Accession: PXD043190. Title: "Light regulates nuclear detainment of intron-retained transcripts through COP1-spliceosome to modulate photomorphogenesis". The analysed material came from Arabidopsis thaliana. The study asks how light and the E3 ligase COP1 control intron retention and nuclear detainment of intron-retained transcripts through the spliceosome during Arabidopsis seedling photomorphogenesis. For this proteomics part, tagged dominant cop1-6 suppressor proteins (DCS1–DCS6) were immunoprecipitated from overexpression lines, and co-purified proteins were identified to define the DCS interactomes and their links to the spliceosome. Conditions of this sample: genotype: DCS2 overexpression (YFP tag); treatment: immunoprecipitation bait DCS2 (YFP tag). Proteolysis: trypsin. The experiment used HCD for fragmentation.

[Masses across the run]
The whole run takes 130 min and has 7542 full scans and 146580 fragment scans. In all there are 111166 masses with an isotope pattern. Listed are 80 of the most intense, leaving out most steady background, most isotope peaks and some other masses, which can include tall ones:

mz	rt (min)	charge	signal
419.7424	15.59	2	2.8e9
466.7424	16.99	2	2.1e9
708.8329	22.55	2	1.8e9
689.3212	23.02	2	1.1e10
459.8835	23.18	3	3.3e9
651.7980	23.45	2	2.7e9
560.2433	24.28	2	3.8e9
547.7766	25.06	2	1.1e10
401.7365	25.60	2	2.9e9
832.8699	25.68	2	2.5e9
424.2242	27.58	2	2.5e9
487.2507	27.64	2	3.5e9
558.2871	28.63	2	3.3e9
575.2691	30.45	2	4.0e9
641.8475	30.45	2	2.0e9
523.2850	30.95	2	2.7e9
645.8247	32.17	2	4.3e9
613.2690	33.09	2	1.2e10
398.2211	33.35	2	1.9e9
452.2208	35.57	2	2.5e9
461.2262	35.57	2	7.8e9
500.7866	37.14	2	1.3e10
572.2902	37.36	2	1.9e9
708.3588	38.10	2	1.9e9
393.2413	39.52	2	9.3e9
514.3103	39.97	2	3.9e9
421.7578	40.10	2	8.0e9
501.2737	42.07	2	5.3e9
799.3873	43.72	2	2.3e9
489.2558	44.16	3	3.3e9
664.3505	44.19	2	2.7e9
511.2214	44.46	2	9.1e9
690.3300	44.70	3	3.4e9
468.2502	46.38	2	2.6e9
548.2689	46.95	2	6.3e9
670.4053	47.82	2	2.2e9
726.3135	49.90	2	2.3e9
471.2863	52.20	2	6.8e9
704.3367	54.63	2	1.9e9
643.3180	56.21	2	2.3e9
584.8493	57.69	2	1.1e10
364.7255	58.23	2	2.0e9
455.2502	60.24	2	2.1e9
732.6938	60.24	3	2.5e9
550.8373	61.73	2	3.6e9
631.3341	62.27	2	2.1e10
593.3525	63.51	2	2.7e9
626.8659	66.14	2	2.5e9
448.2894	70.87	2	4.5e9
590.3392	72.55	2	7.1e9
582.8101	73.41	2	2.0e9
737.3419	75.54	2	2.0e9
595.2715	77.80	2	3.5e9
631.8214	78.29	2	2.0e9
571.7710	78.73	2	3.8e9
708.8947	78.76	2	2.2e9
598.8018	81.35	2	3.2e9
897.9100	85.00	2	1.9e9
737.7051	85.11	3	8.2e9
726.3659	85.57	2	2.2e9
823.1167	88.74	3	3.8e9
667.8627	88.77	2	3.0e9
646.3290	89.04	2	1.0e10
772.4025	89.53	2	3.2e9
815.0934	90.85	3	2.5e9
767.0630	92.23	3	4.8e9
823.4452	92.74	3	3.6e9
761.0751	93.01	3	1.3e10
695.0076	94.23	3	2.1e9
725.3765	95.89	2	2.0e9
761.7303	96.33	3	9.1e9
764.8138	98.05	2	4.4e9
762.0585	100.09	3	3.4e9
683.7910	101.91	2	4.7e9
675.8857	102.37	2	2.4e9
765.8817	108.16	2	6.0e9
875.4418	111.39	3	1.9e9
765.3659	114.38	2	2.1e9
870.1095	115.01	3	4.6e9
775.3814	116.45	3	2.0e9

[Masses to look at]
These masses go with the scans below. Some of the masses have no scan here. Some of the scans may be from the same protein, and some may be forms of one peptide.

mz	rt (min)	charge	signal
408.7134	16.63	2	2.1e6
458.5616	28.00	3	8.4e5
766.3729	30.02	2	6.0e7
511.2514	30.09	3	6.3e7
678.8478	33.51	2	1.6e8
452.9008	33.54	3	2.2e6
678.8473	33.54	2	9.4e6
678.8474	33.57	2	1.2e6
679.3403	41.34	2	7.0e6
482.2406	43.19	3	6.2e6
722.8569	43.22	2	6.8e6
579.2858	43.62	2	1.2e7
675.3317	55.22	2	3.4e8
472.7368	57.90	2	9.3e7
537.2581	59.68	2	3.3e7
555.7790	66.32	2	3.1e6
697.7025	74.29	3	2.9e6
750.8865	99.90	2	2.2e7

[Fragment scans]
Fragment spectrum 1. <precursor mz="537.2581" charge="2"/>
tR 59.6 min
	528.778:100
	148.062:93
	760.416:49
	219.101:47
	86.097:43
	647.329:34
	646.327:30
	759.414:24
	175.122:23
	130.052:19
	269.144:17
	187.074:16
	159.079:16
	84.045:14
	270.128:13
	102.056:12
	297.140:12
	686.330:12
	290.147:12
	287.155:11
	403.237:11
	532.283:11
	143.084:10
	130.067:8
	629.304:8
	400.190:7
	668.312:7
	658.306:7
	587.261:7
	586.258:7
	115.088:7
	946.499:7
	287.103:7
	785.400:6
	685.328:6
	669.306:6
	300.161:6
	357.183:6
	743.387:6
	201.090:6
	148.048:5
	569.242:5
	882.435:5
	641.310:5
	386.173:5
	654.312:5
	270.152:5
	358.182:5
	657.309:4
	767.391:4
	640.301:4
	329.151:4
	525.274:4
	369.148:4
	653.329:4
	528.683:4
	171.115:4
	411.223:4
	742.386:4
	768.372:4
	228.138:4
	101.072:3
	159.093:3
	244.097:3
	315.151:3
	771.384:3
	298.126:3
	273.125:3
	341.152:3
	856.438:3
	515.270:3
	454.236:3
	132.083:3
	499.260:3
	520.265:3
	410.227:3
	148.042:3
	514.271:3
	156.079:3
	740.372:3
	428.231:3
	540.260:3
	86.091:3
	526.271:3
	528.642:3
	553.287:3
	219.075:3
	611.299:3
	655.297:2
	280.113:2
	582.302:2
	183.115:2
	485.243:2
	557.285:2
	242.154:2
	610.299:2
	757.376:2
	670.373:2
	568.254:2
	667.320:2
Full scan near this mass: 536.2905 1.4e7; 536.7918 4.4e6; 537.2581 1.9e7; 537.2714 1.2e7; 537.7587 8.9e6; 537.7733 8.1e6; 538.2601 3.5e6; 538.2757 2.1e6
Candidate peptides:
#1 DALGNDVVAAE 99%
From: Cytochrome b6-f complex iron-sulfur subunit, chloroplastic (petC, Q9ZR03)
What each peak is: 148.062: y1 +E, 219.101: y2 +A, 187.074: b2 +DA, 300.161: b3 +L, 357.183: b4 +G, 586.258: b6 +ND, 685.328: b7 +V, 130.052: y1-H2O, 201.090: y2-H2O, 667.320: b7-H2O, 159.079: a2, 242.154: internal ALG, 287.103: internal GND, 329.151: internal NDV, 386.173: internal GNDV, 400.190: internal LGND, 84.045: imm E-H2O, 86.097: imm L/I, 102.056: imm E

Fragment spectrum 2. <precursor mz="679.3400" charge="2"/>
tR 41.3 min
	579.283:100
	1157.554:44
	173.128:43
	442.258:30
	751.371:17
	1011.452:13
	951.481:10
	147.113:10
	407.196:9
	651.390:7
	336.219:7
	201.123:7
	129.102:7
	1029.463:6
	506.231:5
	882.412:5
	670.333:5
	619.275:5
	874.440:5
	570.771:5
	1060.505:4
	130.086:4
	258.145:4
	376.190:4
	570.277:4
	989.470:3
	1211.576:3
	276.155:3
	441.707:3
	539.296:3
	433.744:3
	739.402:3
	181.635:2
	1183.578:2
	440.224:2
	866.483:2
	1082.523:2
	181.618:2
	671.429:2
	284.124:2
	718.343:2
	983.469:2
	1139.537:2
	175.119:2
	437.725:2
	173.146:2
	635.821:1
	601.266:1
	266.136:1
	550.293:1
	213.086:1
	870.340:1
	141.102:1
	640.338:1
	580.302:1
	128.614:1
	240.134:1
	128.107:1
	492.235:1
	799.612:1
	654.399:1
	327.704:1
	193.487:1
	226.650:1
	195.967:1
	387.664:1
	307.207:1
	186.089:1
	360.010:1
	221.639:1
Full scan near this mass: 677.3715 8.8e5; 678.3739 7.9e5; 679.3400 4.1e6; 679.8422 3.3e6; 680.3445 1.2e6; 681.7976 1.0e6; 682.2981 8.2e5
Candidate peptides:
#1 SIPADRVPDMEK 99%
From: Cytochrome b6-f complex iron-sulfur subunit, chloroplastic (petC, Q9ZR03)
What each peak is: 147.113: y1 +K, 276.155: y2 +E, 407.196: y3 +M, 619.275: y5 +PD, 718.343: y6 +V, 874.440: y7 +R, 437.725: y7^2+, 989.470: y8 +D, 1060.505: y9 +A, 1157.554: y10 +P, 579.283: y10^2+, 635.821: y11^2+ +I, 201.123: b2 +SI, 640.338: b6, 739.402: b7 +V, 951.481: b9 +PD, 1082.523: b10 +M, 1211.576: b11 +E, 129.102: y1-H2O, 130.086: y1-NH3, 258.145: y2-H2O, 601.266: y5-H2O, 1139.537: y10-H2O, 570.277: y10-H2O^2+, 570.771: y10-NH3^2+, 173.128: a2, 1183.578: a11, 670.333: precursor-H2O^2+, 213.086: internal PD, 284.124: internal PAD, 440.224: internal PADR, 539.296: internal PADRV

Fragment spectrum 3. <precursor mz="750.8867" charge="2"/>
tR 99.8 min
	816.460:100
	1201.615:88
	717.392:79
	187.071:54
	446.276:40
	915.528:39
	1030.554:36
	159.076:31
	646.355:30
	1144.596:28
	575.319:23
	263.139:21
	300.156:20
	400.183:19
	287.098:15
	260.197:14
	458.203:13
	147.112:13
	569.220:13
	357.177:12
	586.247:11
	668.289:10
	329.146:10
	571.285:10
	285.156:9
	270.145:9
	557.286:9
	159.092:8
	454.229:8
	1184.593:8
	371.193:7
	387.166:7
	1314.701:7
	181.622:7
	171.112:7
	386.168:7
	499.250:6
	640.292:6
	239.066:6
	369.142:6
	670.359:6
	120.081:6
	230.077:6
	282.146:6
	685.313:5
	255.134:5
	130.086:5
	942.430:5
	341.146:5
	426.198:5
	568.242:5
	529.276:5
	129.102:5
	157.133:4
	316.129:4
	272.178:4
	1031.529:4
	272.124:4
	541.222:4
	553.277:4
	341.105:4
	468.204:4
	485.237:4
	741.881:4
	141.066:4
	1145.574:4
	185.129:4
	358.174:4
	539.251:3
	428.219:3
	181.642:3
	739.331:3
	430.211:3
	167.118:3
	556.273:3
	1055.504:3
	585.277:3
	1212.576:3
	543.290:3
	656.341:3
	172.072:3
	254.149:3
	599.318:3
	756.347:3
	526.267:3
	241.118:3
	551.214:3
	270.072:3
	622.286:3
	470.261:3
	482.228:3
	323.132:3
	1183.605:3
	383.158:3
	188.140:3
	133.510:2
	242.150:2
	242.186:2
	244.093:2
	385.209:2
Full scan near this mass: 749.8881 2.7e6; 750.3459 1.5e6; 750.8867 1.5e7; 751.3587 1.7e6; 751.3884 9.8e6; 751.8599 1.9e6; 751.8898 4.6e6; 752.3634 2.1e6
Relative to scan 1, the neutral mass is about 427.26 Da heavier. Shared peaks include that scan's b2, b3, b4, b6 and b7. Moved by the same mass: that scan's y1 to 575.319 (y4 here), y2 to 646.355 (y5 here).
Candidate peptides:
#1 DALGNDVVAAEWLK 99%
From: Cytochrome b6-f complex iron-sulfur subunit, chloroplastic (petC, Q9ZR03)
What each peak is: 147.112: y1 +K, 260.197: y2 +L, 446.276: y3 +W, 575.319: y4 +E, 646.355: y5 +A, 717.392: y6 +A, 816.460: y7 +V, 915.528: y8 +V, 1030.554: y9 +D, 1144.596: y10 +N, 1201.615: y11 +G, 1314.701: y12 +L, 187.071: b2 +DA, 300.156: b3 +L, 357.177: b4 +G, 586.247: b6 +ND, 685.313: b7 +V, 1055.504: b11, 129.102: y1-H2O, 130.086: y1-NH3, 242.186: y2-H2O, 1183.605: y11-H2O, 1184.593: y11-NH3, 282.146: b3-H2O, 569.220: b6-NH3, 668.289: b7-NH3, 159.076: a2, 741.881: precursor-H2O^2+, 157.133: internal AL-CO, 171.112: internal LG, 172.072: internal GN, 185.129: internal AL, 230.077: internal ND, 242.150: internal ALG, 272.124: internal AAE, 285.156: internal LGN, 287.098: internal GND, 316.129: internal EW, 329.146: internal NDV, 371.193: internal VAAE, 385.209: internal DVVA, 386.168: internal GNDV, 387.166: internal AEW, 400.183: internal LGND, 458.203: internal AAEW, 159.092: imm W

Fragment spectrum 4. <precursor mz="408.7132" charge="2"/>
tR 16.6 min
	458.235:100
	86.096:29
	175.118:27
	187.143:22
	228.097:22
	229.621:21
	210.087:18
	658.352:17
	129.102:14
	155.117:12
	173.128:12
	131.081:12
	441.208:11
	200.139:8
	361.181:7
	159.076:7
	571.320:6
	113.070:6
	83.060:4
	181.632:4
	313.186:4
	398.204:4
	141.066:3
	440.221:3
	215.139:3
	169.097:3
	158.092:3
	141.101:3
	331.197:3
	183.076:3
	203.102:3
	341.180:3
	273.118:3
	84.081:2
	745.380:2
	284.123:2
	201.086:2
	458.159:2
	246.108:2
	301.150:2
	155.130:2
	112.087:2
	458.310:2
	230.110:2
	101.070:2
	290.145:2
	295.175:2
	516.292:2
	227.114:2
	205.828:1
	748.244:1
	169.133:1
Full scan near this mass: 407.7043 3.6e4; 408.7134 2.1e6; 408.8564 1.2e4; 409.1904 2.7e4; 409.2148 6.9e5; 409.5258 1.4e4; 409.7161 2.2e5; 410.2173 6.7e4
Candidate peptides:
#1 ASSIPADR 99%
From: Cytochrome b6-f complex iron-sulfur subunit, chloroplastic (petC, Q9ZR03)
What each peak is: 175.118: y1 +R, 290.145: y2 +D, 361.181: y3 +A, 458.235: y4 +P, 229.621: y4^2+, 571.320: y5 +I, 658.352: y6 +S, 745.380: y7 +S, 159.076: b2 +AS, 246.108: b3 +S, 158.092: y1-NH3, 273.118: y2-NH3, 440.221: y4-H2O, 441.208: y4-NH3, 141.066: b2-H2O, 228.097: b3-H2O, 341.180: b4-H2O, 131.081: a2, 141.101: internal PA-CO, 169.097: internal PA, 284.123: internal PAD, 86.096: imm L/I, 112.087: imm R-NH3

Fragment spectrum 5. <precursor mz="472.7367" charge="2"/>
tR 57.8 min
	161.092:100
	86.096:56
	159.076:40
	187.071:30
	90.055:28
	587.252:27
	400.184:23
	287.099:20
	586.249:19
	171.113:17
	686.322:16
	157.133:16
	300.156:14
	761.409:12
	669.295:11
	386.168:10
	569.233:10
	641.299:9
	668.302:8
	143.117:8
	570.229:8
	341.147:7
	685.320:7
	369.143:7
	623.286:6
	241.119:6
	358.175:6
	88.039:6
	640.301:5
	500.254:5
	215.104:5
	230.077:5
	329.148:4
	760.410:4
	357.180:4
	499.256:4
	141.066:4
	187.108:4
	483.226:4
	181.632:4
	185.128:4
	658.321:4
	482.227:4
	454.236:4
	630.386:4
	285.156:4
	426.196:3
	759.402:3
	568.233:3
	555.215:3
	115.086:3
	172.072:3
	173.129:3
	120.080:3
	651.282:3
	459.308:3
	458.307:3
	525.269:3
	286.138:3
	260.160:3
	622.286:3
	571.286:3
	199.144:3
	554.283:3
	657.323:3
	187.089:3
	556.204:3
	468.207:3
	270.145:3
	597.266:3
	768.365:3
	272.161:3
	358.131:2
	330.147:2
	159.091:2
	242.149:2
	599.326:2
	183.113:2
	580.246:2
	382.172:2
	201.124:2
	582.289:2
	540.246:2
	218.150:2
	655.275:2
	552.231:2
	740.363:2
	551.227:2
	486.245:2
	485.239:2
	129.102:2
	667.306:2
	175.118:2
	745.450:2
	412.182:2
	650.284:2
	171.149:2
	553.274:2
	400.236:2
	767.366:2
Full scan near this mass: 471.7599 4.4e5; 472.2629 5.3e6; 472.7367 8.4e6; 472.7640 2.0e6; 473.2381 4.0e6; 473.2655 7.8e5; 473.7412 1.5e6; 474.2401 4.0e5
Relative to scan 1, this peptide measures about 129.04 Da lighter. Recurring here: scan 1's b2, b3, b4, b6 and b7. Moved by the same mass: scan 1's y2 to 90.055 (y1 here).
Candidate peptides:
#1 DALGNDVVAA 99%
From: Cytochrome b6-f complex iron-sulfur subunit, chloroplastic (petC, Q9ZR03)
What each peak is: 90.055: y1 +A, 161.092: y2 +A, 260.160: y3 +V, 187.071: b2 +DA, 300.156: b3 +L, 357.180: b4 +G, 586.249: b6 +ND, 685.320: b7 +V, 242.149: y3-H2O, 568.233: b6-H2O, 667.306: b7-H2O, 767.366: b8-NH3, 88.039: a1, 159.076: a2, 272.161: a3, 657.323: a7, 143.117: internal LG-CO, 157.133: internal AL-CO, 171.113: internal LG, 171.149: internal VV-CO, 172.072: internal GN, 185.128: internal AL, 187.108: internal DV-CO, 199.144: internal VV, 215.104: internal DV, 230.077: internal ND, 285.156: internal LGN, 287.099: internal GND, 329.148: internal NDV, 386.168: internal GNDV, 400.184: internal LGND, 86.096: imm L/I

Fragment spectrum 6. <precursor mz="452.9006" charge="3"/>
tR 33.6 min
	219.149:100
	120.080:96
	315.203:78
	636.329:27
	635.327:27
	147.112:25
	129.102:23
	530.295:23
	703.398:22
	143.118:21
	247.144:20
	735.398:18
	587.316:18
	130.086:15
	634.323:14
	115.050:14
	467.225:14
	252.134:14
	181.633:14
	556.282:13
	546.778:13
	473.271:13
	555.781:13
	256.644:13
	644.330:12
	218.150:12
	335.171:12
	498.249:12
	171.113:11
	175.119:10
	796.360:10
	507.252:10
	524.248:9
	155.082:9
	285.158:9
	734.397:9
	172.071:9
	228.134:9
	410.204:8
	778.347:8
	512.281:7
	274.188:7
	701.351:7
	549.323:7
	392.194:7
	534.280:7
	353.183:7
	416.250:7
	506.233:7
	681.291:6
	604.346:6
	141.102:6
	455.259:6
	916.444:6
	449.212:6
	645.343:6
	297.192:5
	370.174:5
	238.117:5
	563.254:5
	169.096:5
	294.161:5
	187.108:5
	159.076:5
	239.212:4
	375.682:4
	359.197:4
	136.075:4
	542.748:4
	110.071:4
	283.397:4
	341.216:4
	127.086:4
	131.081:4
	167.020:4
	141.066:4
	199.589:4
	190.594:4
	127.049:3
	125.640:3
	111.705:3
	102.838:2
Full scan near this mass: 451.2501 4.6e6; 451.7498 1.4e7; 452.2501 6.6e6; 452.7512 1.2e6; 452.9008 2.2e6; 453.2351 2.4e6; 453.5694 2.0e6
Candidate peptides:
#1 FVPPGTGGGGGGTPAK 99%
From: Cytochrome b6-f complex iron-sulfur subunit, chloroplastic (petC, Q9ZR03)
What each peak is: 147.112: y1 +K, 218.150: y2 +A, 315.203: y3 +P, 416.250: y4 +T, 473.271: y5 +G, 530.295: y6 +G, 587.316: y7 +G, 294.161: y7^2+, 644.330: y8 +G, 701.351: y9 +G, 916.444: y12 +GTG, 507.252: y13^2+ +P, 555.781: y14^2+ +P, 247.144: b2 +FV, 129.102: y1-H2O, 130.086: y1-NH3, 297.192: y3-H2O, 455.259: y5-H2O, 228.134: y5-H2O^2+, 512.281: y6-H2O, 256.644: y6-H2O^2+, 285.158: y7-H2O^2+, 498.249: y13-H2O^2+, 546.778: y14-H2O^2+, 219.149: a2, 115.050: internal GG, 127.086: internal PG-CO, 131.081: internal GT-CO, 141.066: internal GT-H2O, 141.102: internal PA-CO, 155.082: internal PG, 159.076: internal GT, 169.096: internal PA, 172.071: internal GGG, 252.134: internal PPG, 353.183: internal PPGT, 370.174: internal PGTGG, 410.204: internal PPGTG, 467.225: internal PPGTGG, 120.080: imm F, 556.282: y14^2+ isotope

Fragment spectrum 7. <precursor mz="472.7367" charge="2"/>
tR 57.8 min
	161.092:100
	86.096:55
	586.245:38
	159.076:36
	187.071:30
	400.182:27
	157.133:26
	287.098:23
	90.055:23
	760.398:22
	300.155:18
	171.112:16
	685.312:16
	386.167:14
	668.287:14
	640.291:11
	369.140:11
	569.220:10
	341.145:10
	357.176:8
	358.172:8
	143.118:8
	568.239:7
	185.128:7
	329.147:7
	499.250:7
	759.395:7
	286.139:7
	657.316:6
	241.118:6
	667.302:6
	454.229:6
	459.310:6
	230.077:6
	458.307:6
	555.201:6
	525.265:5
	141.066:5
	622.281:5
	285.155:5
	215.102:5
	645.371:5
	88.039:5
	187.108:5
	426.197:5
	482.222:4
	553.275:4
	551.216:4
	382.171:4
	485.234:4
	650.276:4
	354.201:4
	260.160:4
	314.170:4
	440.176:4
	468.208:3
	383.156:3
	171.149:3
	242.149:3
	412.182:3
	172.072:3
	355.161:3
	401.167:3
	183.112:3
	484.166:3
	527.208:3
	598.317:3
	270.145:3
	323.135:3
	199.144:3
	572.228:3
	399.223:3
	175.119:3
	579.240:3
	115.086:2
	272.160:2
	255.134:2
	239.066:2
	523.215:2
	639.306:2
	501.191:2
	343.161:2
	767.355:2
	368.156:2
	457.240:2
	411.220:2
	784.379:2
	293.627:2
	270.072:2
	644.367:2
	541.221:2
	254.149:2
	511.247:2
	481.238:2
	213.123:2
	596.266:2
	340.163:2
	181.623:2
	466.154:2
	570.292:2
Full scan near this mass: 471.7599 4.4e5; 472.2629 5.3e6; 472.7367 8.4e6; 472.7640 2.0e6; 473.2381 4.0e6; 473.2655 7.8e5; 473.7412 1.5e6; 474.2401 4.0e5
Same precursor as scan 5 and at about the same time. The peaks in common include scan 5's b2, b3, b4, b6, b7, y1, y2 and y3.
Candidate peptides:
#1 DALGNDVVAA 99%
From: Cytochrome b6-f complex iron-sulfur subunit, chloroplastic (petC, Q9ZR03)
What each peak is: 90.055: y1 +A, 161.092: y2 +A, 260.160: y3 +V, 187.071: b2 +DA, 300.155: b3 +L, 357.176: b4 +G, 586.245: b6 +ND, 685.312: b7 +V, 784.379: b8 +V, 242.149: y3-H2O, 570.292: y6-H2O, 568.239: b6-H2O, 569.220: b6-NH3, 667.302: b7-H2O, 668.287: b7-NH3, 767.355: b8-NH3, 88.039: a1, 159.076: a2, 272.160: a3, 657.316: a7, 143.118: internal LG-CO, 157.133: internal AL-CO, 171.112: internal LG, 171.149: internal VV-CO, 172.072: internal GN, 185.128: internal AL, 187.108: internal DV-CO, 199.144: internal VV, 215.102: internal DV, 230.077: internal ND, 285.155: internal LGN, 287.098: internal GND, 314.170: internal DVV, 329.147: internal NDV, 386.167: internal GNDV, 400.182: internal LGND, 86.096: imm L/I

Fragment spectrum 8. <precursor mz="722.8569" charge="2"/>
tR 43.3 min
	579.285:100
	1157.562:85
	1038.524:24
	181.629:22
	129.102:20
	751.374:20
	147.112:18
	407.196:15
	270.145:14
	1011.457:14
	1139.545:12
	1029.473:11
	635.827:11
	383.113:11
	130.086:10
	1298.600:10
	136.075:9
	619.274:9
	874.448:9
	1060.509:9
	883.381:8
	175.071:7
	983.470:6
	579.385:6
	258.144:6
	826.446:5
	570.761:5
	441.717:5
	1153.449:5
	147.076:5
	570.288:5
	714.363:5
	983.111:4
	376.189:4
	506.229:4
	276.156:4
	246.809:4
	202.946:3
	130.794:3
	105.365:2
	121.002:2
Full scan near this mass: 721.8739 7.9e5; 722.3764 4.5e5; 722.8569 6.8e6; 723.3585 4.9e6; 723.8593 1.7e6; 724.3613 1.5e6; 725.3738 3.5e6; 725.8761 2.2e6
Compared with scan 2, this peptide measures about 87.03 Da heavier. Recurring here: scan 2's y2, y3, y5, y7, y9, y10, y10^2+ and y11^2+. Moved by the same mass: scan 2's b7 to 826.446 (b8 here), b9 to 1038.524 (b10 here), b11 to 1298.600 (b12 here).
Candidate peptides:
#1 SSIPADRVPDMEK 99%
From: Cytochrome b6-f complex iron-sulfur subunit, chloroplastic (petC, Q9ZR03)
What each peak is: 147.112: y1 +K, 276.156: y2 +E, 407.196: y3 +M, 619.274: y5 +PD, 874.448: y7 +RV, 1060.509: y9 +AD, 1157.562: y10 +P, 579.285: y10^2+, 635.827: y11^2+ +I, 175.071: b2 +SS, 826.446: b8, 1038.524: b10 +PD, 1298.600: b12 +ME, 129.102: y1-H2O, 130.086: y1-NH3, 258.144: y2-H2O, 1139.545: y10-H2O, 570.288: y10-H2O^2+, 270.145: b3-H2O, 147.076: a2

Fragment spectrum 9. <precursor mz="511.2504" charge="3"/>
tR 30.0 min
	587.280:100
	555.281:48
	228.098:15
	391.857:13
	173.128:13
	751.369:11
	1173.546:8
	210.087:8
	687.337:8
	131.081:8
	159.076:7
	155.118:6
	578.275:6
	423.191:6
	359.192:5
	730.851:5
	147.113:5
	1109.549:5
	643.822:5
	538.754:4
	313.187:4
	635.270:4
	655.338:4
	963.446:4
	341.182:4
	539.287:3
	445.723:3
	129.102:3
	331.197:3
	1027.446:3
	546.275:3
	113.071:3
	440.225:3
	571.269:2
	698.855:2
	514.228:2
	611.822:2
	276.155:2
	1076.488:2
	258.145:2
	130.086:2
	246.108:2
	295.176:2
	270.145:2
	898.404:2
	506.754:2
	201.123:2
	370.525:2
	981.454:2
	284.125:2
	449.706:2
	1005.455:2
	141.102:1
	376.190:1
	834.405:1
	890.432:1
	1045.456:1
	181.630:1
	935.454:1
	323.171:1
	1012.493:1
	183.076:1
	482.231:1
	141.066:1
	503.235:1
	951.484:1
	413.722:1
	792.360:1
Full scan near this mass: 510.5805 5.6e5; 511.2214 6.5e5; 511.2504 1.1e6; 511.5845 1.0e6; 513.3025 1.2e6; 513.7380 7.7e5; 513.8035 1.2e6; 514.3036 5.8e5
Compared with scan 4, this peptide measures about 715.32 Da heavier. The peaks in common include that scan's b2 and b3. Moved by the same mass, divided by the ion's charge: that scan's y1 to 890.432 (y7 here), y2 to 1005.455 (y8 here), y3 to 1076.488 (y9 here), y4 to 1173.546 (y10 here), y4^2+ to 587.280 (y10^2+ here).
Candidate peptides:
#1 ASSIPADRVPDM[+15.9949]EK 99%
From: Cytochrome b6-f complex iron-sulfur subunit, chloroplastic (petC, Q9ZR03)
What each peak is: 147.113: y1 +K, 276.155: y2 +E, 423.191: y3 +M[+15.9949], 635.270: y5 +PD, 890.432: y7 +RV, 445.723: y7^2+, 1005.455: y8 +D, 503.235: y8^2+, 1076.488: y9 +A, 538.754: y9^2+, 1173.546: y10 +P, 587.280: y10^2+, 643.822: y11^2+ +I, 687.337: y12^2+ +S, 730.851: y13^2+ +S, 159.076: b2 +AS, 246.108: b3 +S, 359.192: b4 +I, 1109.549: b11, 555.281: b11^2+, 129.102: y1-H2O, 130.086: y1-NH3, 258.145: y2-H2O, 571.269: y5-CH4SO, 413.722: y7-CH4SO^2+, 506.754: y9-CH4SO^2+, 578.275: y10-H2O^2+, 611.822: y11-CH4SO^2+, 655.338: y12-CH4SO^2+, 698.855: y13-CH4SO^2+, 141.066: b2-H2O, 228.098: b3-H2O, 341.182: b4-H2O, 546.275: b11-H2O^2+, 131.081: a2, 331.197: a4, 173.128: internal SI-CO, 201.123: internal SI, 284.125: internal PAD, 440.225: internal PADR

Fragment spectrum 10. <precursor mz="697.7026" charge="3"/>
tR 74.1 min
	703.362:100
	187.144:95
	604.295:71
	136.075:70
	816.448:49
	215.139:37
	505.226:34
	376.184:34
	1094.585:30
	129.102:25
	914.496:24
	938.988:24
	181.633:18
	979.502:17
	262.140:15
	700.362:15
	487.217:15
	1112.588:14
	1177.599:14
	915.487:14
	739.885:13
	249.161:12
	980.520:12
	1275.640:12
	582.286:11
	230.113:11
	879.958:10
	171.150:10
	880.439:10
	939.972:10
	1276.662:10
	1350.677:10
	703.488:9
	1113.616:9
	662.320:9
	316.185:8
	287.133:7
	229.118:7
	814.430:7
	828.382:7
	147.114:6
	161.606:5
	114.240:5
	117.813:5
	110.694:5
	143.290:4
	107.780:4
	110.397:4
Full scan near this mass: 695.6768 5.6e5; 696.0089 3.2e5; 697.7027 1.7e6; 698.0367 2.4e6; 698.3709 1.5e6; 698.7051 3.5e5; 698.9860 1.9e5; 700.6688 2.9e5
Candidate peptides:
#1 TLTQGLKGDPTYLVVENDK 99%
From: Cytochrome b6-f complex iron-sulfur subunit, chloroplastic (petC, Q9ZR03)
What each peak is: 147.114: y1 +K, 262.140: y2 +D, 376.184: y3 +N, 505.226: y4 +E, 604.295: y5 +V, 703.362: y6 +V, 816.448: y7 +L, 979.502: y8 +Y, 938.988: y17^2+, 215.139: b2 +TL, 316.185: b3 +T, 914.496: b9, 1112.588: b11 +PT, 915.487: b17^2+, 129.102: y1-H2O, 487.217: y4-H2O, 879.958: y16-NH3^2+, 1094.585: b11-H2O, 187.144: a2, 229.118: internal VE, 230.113: internal TQ, 287.133: internal TQG, 136.075: imm Y

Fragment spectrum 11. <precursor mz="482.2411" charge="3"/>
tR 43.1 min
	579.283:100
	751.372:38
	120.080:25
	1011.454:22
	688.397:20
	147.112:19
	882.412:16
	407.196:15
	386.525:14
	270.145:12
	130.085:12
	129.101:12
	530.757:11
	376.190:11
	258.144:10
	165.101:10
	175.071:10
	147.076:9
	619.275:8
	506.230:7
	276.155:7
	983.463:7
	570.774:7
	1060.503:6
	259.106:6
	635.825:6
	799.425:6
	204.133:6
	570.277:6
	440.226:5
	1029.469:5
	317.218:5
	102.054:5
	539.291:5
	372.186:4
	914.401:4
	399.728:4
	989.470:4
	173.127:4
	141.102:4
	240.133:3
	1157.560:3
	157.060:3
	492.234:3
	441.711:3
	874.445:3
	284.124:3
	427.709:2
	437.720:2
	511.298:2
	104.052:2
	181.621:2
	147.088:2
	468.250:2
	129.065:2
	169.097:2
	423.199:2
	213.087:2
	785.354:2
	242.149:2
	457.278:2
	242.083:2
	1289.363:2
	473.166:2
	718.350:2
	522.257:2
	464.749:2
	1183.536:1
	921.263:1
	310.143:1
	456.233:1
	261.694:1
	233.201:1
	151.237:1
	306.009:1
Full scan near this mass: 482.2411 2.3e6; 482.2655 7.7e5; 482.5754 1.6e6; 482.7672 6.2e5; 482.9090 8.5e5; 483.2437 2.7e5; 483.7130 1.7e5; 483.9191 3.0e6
The same neutral mass as scan 8, in a different charge state and at about the same time. The peaks in common include scan 8's y2, y3, y5, y7, y9, y10, y10^2+ and y11^2+.
Candidate peptides:
#1 SSIPADRVPDMEK 99%
From: Cytochrome b6-f complex iron-sulfur subunit, chloroplastic (petC, Q9ZR03)
What each peak is: 147.112: y1 +K, 276.155: y2 +E, 407.196: y3 +M, 619.275: y5 +PD, 310.143: y5^2+, 718.350: y6 +V, 874.445: y7 +R, 437.720: y7^2+, 989.470: y8 +D, 1060.503: y9 +A, 530.757: y9^2+, 1157.560: y10 +P, 579.283: y10^2+, 386.525: y10^3+, 635.825: y11^2+ +I, 175.071: b2 +SS, 129.101: y1-H2O, 130.085: y1-NH3, 258.144: y2-H2O, 570.277: y10-H2O^2+, 570.774: y10-NH3^2+, 157.060: b2-H2O, 270.145: b3-H2O, 147.076: a2, 141.102: internal PA-CO, 169.097: internal PA, 213.087: internal PD, 284.124: internal PAD, 440.226: internal PADR, 473.166: internal PDME, 539.291: internal PADRV, 102.054: imm E, 104.052: imm M

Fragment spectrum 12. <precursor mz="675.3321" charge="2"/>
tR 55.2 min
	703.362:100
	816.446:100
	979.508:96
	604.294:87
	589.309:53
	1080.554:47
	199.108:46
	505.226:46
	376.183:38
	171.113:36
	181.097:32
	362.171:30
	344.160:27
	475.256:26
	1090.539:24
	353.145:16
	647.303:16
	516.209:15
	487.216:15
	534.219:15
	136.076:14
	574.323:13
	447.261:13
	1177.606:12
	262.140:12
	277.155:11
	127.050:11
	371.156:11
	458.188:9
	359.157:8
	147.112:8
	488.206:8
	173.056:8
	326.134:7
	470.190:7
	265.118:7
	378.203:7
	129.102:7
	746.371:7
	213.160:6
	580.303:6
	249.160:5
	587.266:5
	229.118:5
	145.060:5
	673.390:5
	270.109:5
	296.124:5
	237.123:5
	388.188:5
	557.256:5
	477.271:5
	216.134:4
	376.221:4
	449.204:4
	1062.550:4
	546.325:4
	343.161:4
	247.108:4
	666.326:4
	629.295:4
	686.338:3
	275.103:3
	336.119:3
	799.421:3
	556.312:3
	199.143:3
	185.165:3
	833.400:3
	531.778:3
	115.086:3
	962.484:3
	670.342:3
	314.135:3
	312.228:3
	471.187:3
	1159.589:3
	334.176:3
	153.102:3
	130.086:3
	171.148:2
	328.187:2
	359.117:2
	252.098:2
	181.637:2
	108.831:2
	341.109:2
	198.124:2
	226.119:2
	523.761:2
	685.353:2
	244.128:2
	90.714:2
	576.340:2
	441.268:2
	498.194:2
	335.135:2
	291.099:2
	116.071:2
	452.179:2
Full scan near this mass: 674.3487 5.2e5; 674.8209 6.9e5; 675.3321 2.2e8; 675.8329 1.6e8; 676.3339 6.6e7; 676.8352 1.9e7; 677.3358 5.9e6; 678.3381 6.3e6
Against scan 10, this peptide measures about 741.44 Da lighter. Shared peaks include that scan's y1, y2, y3, y4, y5, y6, y7 and y8. Moved by the same mass: scan 10's b9 to 173.056 (b2 here), b11 to 371.156 (b4 here).
Candidate peptides:
#1 GDPTYLVVENDK 99%
From: Cytochrome b6-f complex iron-sulfur subunit, chloroplastic (petC, Q9ZR03)
What each peak is: 147.112: y1 +K, 262.140: y2 +D, 376.183: y3 +N, 505.226: y4 +E, 604.294: y5 +V, 703.362: y6 +V, 816.446: y7 +L, 979.508: y8 +Y, 1080.554: y9 +T, 1177.606: y10 +P, 589.309: y10^2+, 173.056: b2 +GD, 270.109: b3 +P, 371.156: b4 +T, 534.219: b5 +Y, 647.303: b6 +L, 746.371: b7 +V, 129.102: y1-H2O, 130.086: y1-NH3, 244.128: y2-H2O, 359.157: y3-NH3, 487.216: y4-H2O, 587.266: y5-NH3, 685.353: y6-H2O, 686.338: y6-NH3, 799.421: y7-NH3, 962.484: y8-NH3, 1062.550: y9-H2O, 531.778: y9-H2O^2+, 1159.589: y10-H2O, 580.303: y10-H2O^2+, 252.098: b3-H2O, 353.145: b4-H2O, 516.209: b5-H2O, 629.295: b6-H2O, 145.060: a2, 343.161: a4, 666.326: precursor-H2O^2+, 171.113: internal PT-CO, 171.148: internal VV-CO, 181.097: internal PT-H2O, 185.165: internal LV-CO, 199.108: internal PT, 199.143: internal VV, 213.160: internal LV, 229.118: internal VE, 237.123: internal TY-CO, 247.108: internal TY-H2O, 249.160: internal YL-CO, 265.118: internal TY, 277.155: internal YL, 296.124: internal DPT-H2O, 312.228: internal LVV, 314.135: internal DPT, 328.187: internal VVE, 341.109: internal END-H2O, 344.160: internal PTY-H2O, 359.117: internal END, 362.171: internal PTY, 376.221: internal YLV, 378.203: internal TYL, 441.268: internal LVVE, 458.188: internal VEND, 475.256: internal PTYL, 477.271: internal TYLV, 574.323: internal PTYLV, 673.390: internal PTYLVV, 136.076: imm Y

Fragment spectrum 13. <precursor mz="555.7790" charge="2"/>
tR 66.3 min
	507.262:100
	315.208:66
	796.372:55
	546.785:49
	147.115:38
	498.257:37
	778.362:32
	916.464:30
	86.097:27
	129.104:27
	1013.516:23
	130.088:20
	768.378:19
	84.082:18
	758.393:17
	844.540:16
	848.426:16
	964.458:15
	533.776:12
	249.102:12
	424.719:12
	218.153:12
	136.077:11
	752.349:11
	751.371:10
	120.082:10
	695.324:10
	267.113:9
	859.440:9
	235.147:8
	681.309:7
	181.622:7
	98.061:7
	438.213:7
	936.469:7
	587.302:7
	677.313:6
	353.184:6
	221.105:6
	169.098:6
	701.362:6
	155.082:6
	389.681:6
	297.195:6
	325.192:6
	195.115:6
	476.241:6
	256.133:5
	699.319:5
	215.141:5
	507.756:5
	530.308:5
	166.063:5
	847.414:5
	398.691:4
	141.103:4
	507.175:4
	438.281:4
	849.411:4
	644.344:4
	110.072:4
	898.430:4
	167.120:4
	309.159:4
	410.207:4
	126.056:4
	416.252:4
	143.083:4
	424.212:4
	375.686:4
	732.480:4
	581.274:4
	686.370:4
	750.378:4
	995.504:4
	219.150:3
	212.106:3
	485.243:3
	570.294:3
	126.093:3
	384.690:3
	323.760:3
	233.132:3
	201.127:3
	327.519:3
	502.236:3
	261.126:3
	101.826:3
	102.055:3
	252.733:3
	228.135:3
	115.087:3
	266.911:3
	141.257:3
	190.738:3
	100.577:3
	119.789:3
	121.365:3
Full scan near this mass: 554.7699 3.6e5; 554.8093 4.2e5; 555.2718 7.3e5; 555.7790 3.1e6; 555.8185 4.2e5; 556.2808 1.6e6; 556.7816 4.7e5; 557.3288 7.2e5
Relative to scan 6, the neutral mass is about 246.14 Da lighter. The peaks in common include that scan's y2, y3, y4, y6, y8, y9, y12 and y13^2+.
Candidate peptides:
#1 PPGTGGGGGGTPAK 99%
From: Cytochrome b6-f complex iron-sulfur subunit, chloroplastic (petC, Q9ZR03)
What each peak is: 147.115: y1 +K, 218.153: y2 +A, 315.208: y3 +P, 416.252: y4 +T, 530.308: y6 +GG, 644.344: y8 +GG, 701.362: y9 +G, 758.393: y10 +G, 859.440: y11 +T, 916.464: y12 +G, 1013.516: y13 +P, 507.262: y13^2+, 195.115: b2 +PP, 353.184: b4 +GT, 410.207: b5 +G, 581.274: b8 +GGG, 695.324: b10 +GG, 796.372: b11 +T, 964.458: b13 +PA, 129.104: y1-H2O, 130.088: y1-NH3, 201.127: y2-NH3, 297.195: y3-H2O, 570.294: y7-NH3, 995.504: y13-H2O, 498.257: y13-H2O^2+, 677.313: b10-H2O, 778.362: b11-H2O, 167.120: a2, 325.192: a4, 768.378: a11, 936.469: a13, 546.785: precursor-H2O^2+, 141.103: internal PA-CO, 155.082: internal PG, 169.098: internal PA, 256.133: internal PGT, 84.082: imm K-NH3

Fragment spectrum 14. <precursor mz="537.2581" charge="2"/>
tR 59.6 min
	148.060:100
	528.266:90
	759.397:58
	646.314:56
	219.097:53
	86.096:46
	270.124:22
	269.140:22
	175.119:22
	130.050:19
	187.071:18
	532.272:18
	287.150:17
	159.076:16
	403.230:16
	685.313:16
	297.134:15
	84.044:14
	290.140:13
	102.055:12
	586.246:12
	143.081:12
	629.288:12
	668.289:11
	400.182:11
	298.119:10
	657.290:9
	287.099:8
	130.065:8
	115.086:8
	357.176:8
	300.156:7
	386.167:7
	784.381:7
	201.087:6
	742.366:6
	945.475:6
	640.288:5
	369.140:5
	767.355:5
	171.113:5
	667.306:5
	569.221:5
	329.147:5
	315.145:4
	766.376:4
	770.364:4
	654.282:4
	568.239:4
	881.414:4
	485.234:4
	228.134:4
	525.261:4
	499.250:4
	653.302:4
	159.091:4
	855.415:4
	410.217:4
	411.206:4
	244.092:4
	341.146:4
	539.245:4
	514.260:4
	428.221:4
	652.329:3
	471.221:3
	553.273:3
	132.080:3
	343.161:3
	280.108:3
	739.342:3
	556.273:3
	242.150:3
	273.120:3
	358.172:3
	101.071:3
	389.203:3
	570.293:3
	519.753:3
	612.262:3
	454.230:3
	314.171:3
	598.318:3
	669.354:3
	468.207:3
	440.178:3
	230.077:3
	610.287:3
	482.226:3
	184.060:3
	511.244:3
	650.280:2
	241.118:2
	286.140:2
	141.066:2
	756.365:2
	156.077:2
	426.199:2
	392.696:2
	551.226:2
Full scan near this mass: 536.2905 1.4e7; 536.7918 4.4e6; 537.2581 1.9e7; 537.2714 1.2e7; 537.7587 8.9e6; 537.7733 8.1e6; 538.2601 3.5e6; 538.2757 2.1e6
The same precursor as scan 1 and at about the same time. The peaks in common include that scan's b2, b3, b4, b6, b7, y1 and y2.
Candidate peptides:
#1 DALGNDVVAAE 99%
From: Cytochrome b6-f complex iron-sulfur subunit, chloroplastic (petC, Q9ZR03)
What each peak is: 148.060: y1 +E, 219.097: y2 +A, 389.203: y4 +VA, 187.071: b2 +DA, 300.156: b3 +L, 357.176: b4 +G, 471.221: b5 +N, 586.246: b6 +D, 685.313: b7 +V, 784.381: b8 +V, 855.415: b9 +A, 130.050: y1-H2O, 201.087: y2-H2O, 568.239: b6-H2O, 569.221: b6-NH3, 667.306: b7-H2O, 668.289: b7-NH3, 766.376: b8-H2O, 767.355: b8-NH3, 159.076: a2, 242.150: internal ALG, 287.099: internal GND, 314.171: internal DVV, 329.147: internal NDV, 386.167: internal GNDV, 400.182: internal LGND, 84.044: imm E-H2O, 86.096: imm L/I, 102.055: imm E

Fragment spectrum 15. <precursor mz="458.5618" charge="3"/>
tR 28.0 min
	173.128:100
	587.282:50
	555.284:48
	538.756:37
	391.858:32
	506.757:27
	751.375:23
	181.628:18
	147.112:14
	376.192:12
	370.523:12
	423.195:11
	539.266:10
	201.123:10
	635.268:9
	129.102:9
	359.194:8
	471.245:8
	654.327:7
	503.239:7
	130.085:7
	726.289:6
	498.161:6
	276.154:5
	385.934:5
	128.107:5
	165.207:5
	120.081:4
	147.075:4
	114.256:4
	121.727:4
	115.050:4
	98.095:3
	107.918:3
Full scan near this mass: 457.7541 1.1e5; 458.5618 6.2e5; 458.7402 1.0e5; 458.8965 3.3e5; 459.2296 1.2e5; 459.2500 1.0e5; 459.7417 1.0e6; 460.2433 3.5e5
Against scan 2, the neutral mass is about 16.00 Da heavier. The peaks in common include that scan's b2, y1 and y2. Shifted by that mass, divided by the ion's charge: that scan's y3 to 423.195, y5 to 635.268, y10^2+ to 587.282.
Candidate peptides:
#1 SIPADRVPDM[+15.9949]EK 99%
From: Cytochrome b6-f complex iron-sulfur subunit, chloroplastic (petC, Q9ZR03)
What each peak is: 147.112: y1 +K, 276.154: y2 +E, 423.195: y3 +M[+15.9949], 635.268: y5 +PD, 503.239: y8^2+ +DRV, 538.756: y9^2+ +A, 587.282: y10^2+ +P, 391.858: y10^3+, 201.123: b2 +SI, 129.102: y1-H2O, 130.085: y1-NH3, 359.194: y3-CH4SO, 506.757: y9-CH4SO^2+, 555.284: y10-CH4SO^2+, 173.128: a2

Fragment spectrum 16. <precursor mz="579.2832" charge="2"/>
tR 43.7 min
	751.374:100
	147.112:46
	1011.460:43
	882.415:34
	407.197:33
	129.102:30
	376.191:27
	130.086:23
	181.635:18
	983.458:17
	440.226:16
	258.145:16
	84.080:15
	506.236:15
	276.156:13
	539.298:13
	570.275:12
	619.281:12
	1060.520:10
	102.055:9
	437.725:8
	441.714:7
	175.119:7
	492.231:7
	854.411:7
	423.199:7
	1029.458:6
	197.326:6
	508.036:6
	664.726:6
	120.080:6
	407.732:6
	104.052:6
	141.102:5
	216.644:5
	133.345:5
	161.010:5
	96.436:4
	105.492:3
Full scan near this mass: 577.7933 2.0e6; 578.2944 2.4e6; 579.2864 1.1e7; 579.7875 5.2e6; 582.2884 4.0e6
Compared with scan 2, the neutral mass is about 200.11 Da lighter. Recurring here: scan 2's y1, y2, y3, y5, y7^2+ and y9. Shifted by that mass: scan 2's b6 to 440.226 (b4 here), b7 to 539.298 (b5 here), b9 to 751.374 (b7 here), b10 to 882.415 (b8 here), b11 to 1011.460 (b9 here).
Candidate peptides:
#1 PADRVPDMEK 99%
From: Cytochrome b6-f complex iron-sulfur subunit, chloroplastic (petC, Q9ZR03)
What each peak is: 147.112: y1 +K, 276.156: y2 +E, 407.197: y3 +M, 619.281: y5 +PD, 437.725: y7^2+ +RV, 1060.520: y9 +AD, 440.226: b4, 539.298: b5 +V, 751.374: b7 +PD, 376.191: b7^2+, 882.415: b8 +M, 441.714: b8^2+, 1011.460: b9 +E, 506.236: b9^2+, 129.102: y1-H2O, 130.086: y1-NH3, 258.145: y2-H2O, 423.199: b4-NH3, 141.102: a2, 983.458: a9, 570.275: precursor-H2O^2+, 84.080: imm K-NH3, 102.055: imm E, 104.052: imm M

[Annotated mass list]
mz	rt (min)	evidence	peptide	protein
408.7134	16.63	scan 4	ASSIPADR	petC
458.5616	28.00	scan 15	SIPADRVPDM[+15.9949]EK	petC
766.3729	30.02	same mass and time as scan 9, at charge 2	ASSIPADRVPDM[+15.9949]EK	petC
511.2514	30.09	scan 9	ASSIPADRVPDM[+15.9949]EK	petC
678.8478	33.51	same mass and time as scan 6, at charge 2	FVPPGTGGGGGGTPAK	petC
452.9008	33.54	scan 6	FVPPGTGGGGGGTPAK	petC
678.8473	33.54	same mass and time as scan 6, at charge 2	FVPPGTGGGGGGTPAK	petC
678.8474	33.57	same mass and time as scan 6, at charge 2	FVPPGTGGGGGGTPAK	petC
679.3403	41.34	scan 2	SIPADRVPDMEK	petC
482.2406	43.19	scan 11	SSIPADRVPDMEK	petC
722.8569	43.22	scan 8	SSIPADRVPDMEK	petC
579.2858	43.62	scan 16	PADRVPDMEK	petC
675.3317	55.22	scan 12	GDPTYLVVENDK	petC
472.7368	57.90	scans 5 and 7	DALGNDVVAA	petC
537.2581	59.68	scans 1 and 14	DALGNDVVAAE	petC
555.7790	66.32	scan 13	PPGTGGGGGGTPAK	petC
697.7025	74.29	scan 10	TLTQGLKGDPTYLVVENDK	petC
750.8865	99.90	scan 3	DALGNDVVAAEWLK	petC

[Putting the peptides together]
- Scans 1, 2, 3, 4, 5, 6, 7, 8, 9, 10, 11, 12, 13, 14, 15 and 16: 12 peptides of Cytochrome b6-f complex iron-sulfur subunit, chloroplastic (petC, Q9ZR03). These scans cover residues 51-64, 91-120 and 128-146 of its 229 residues.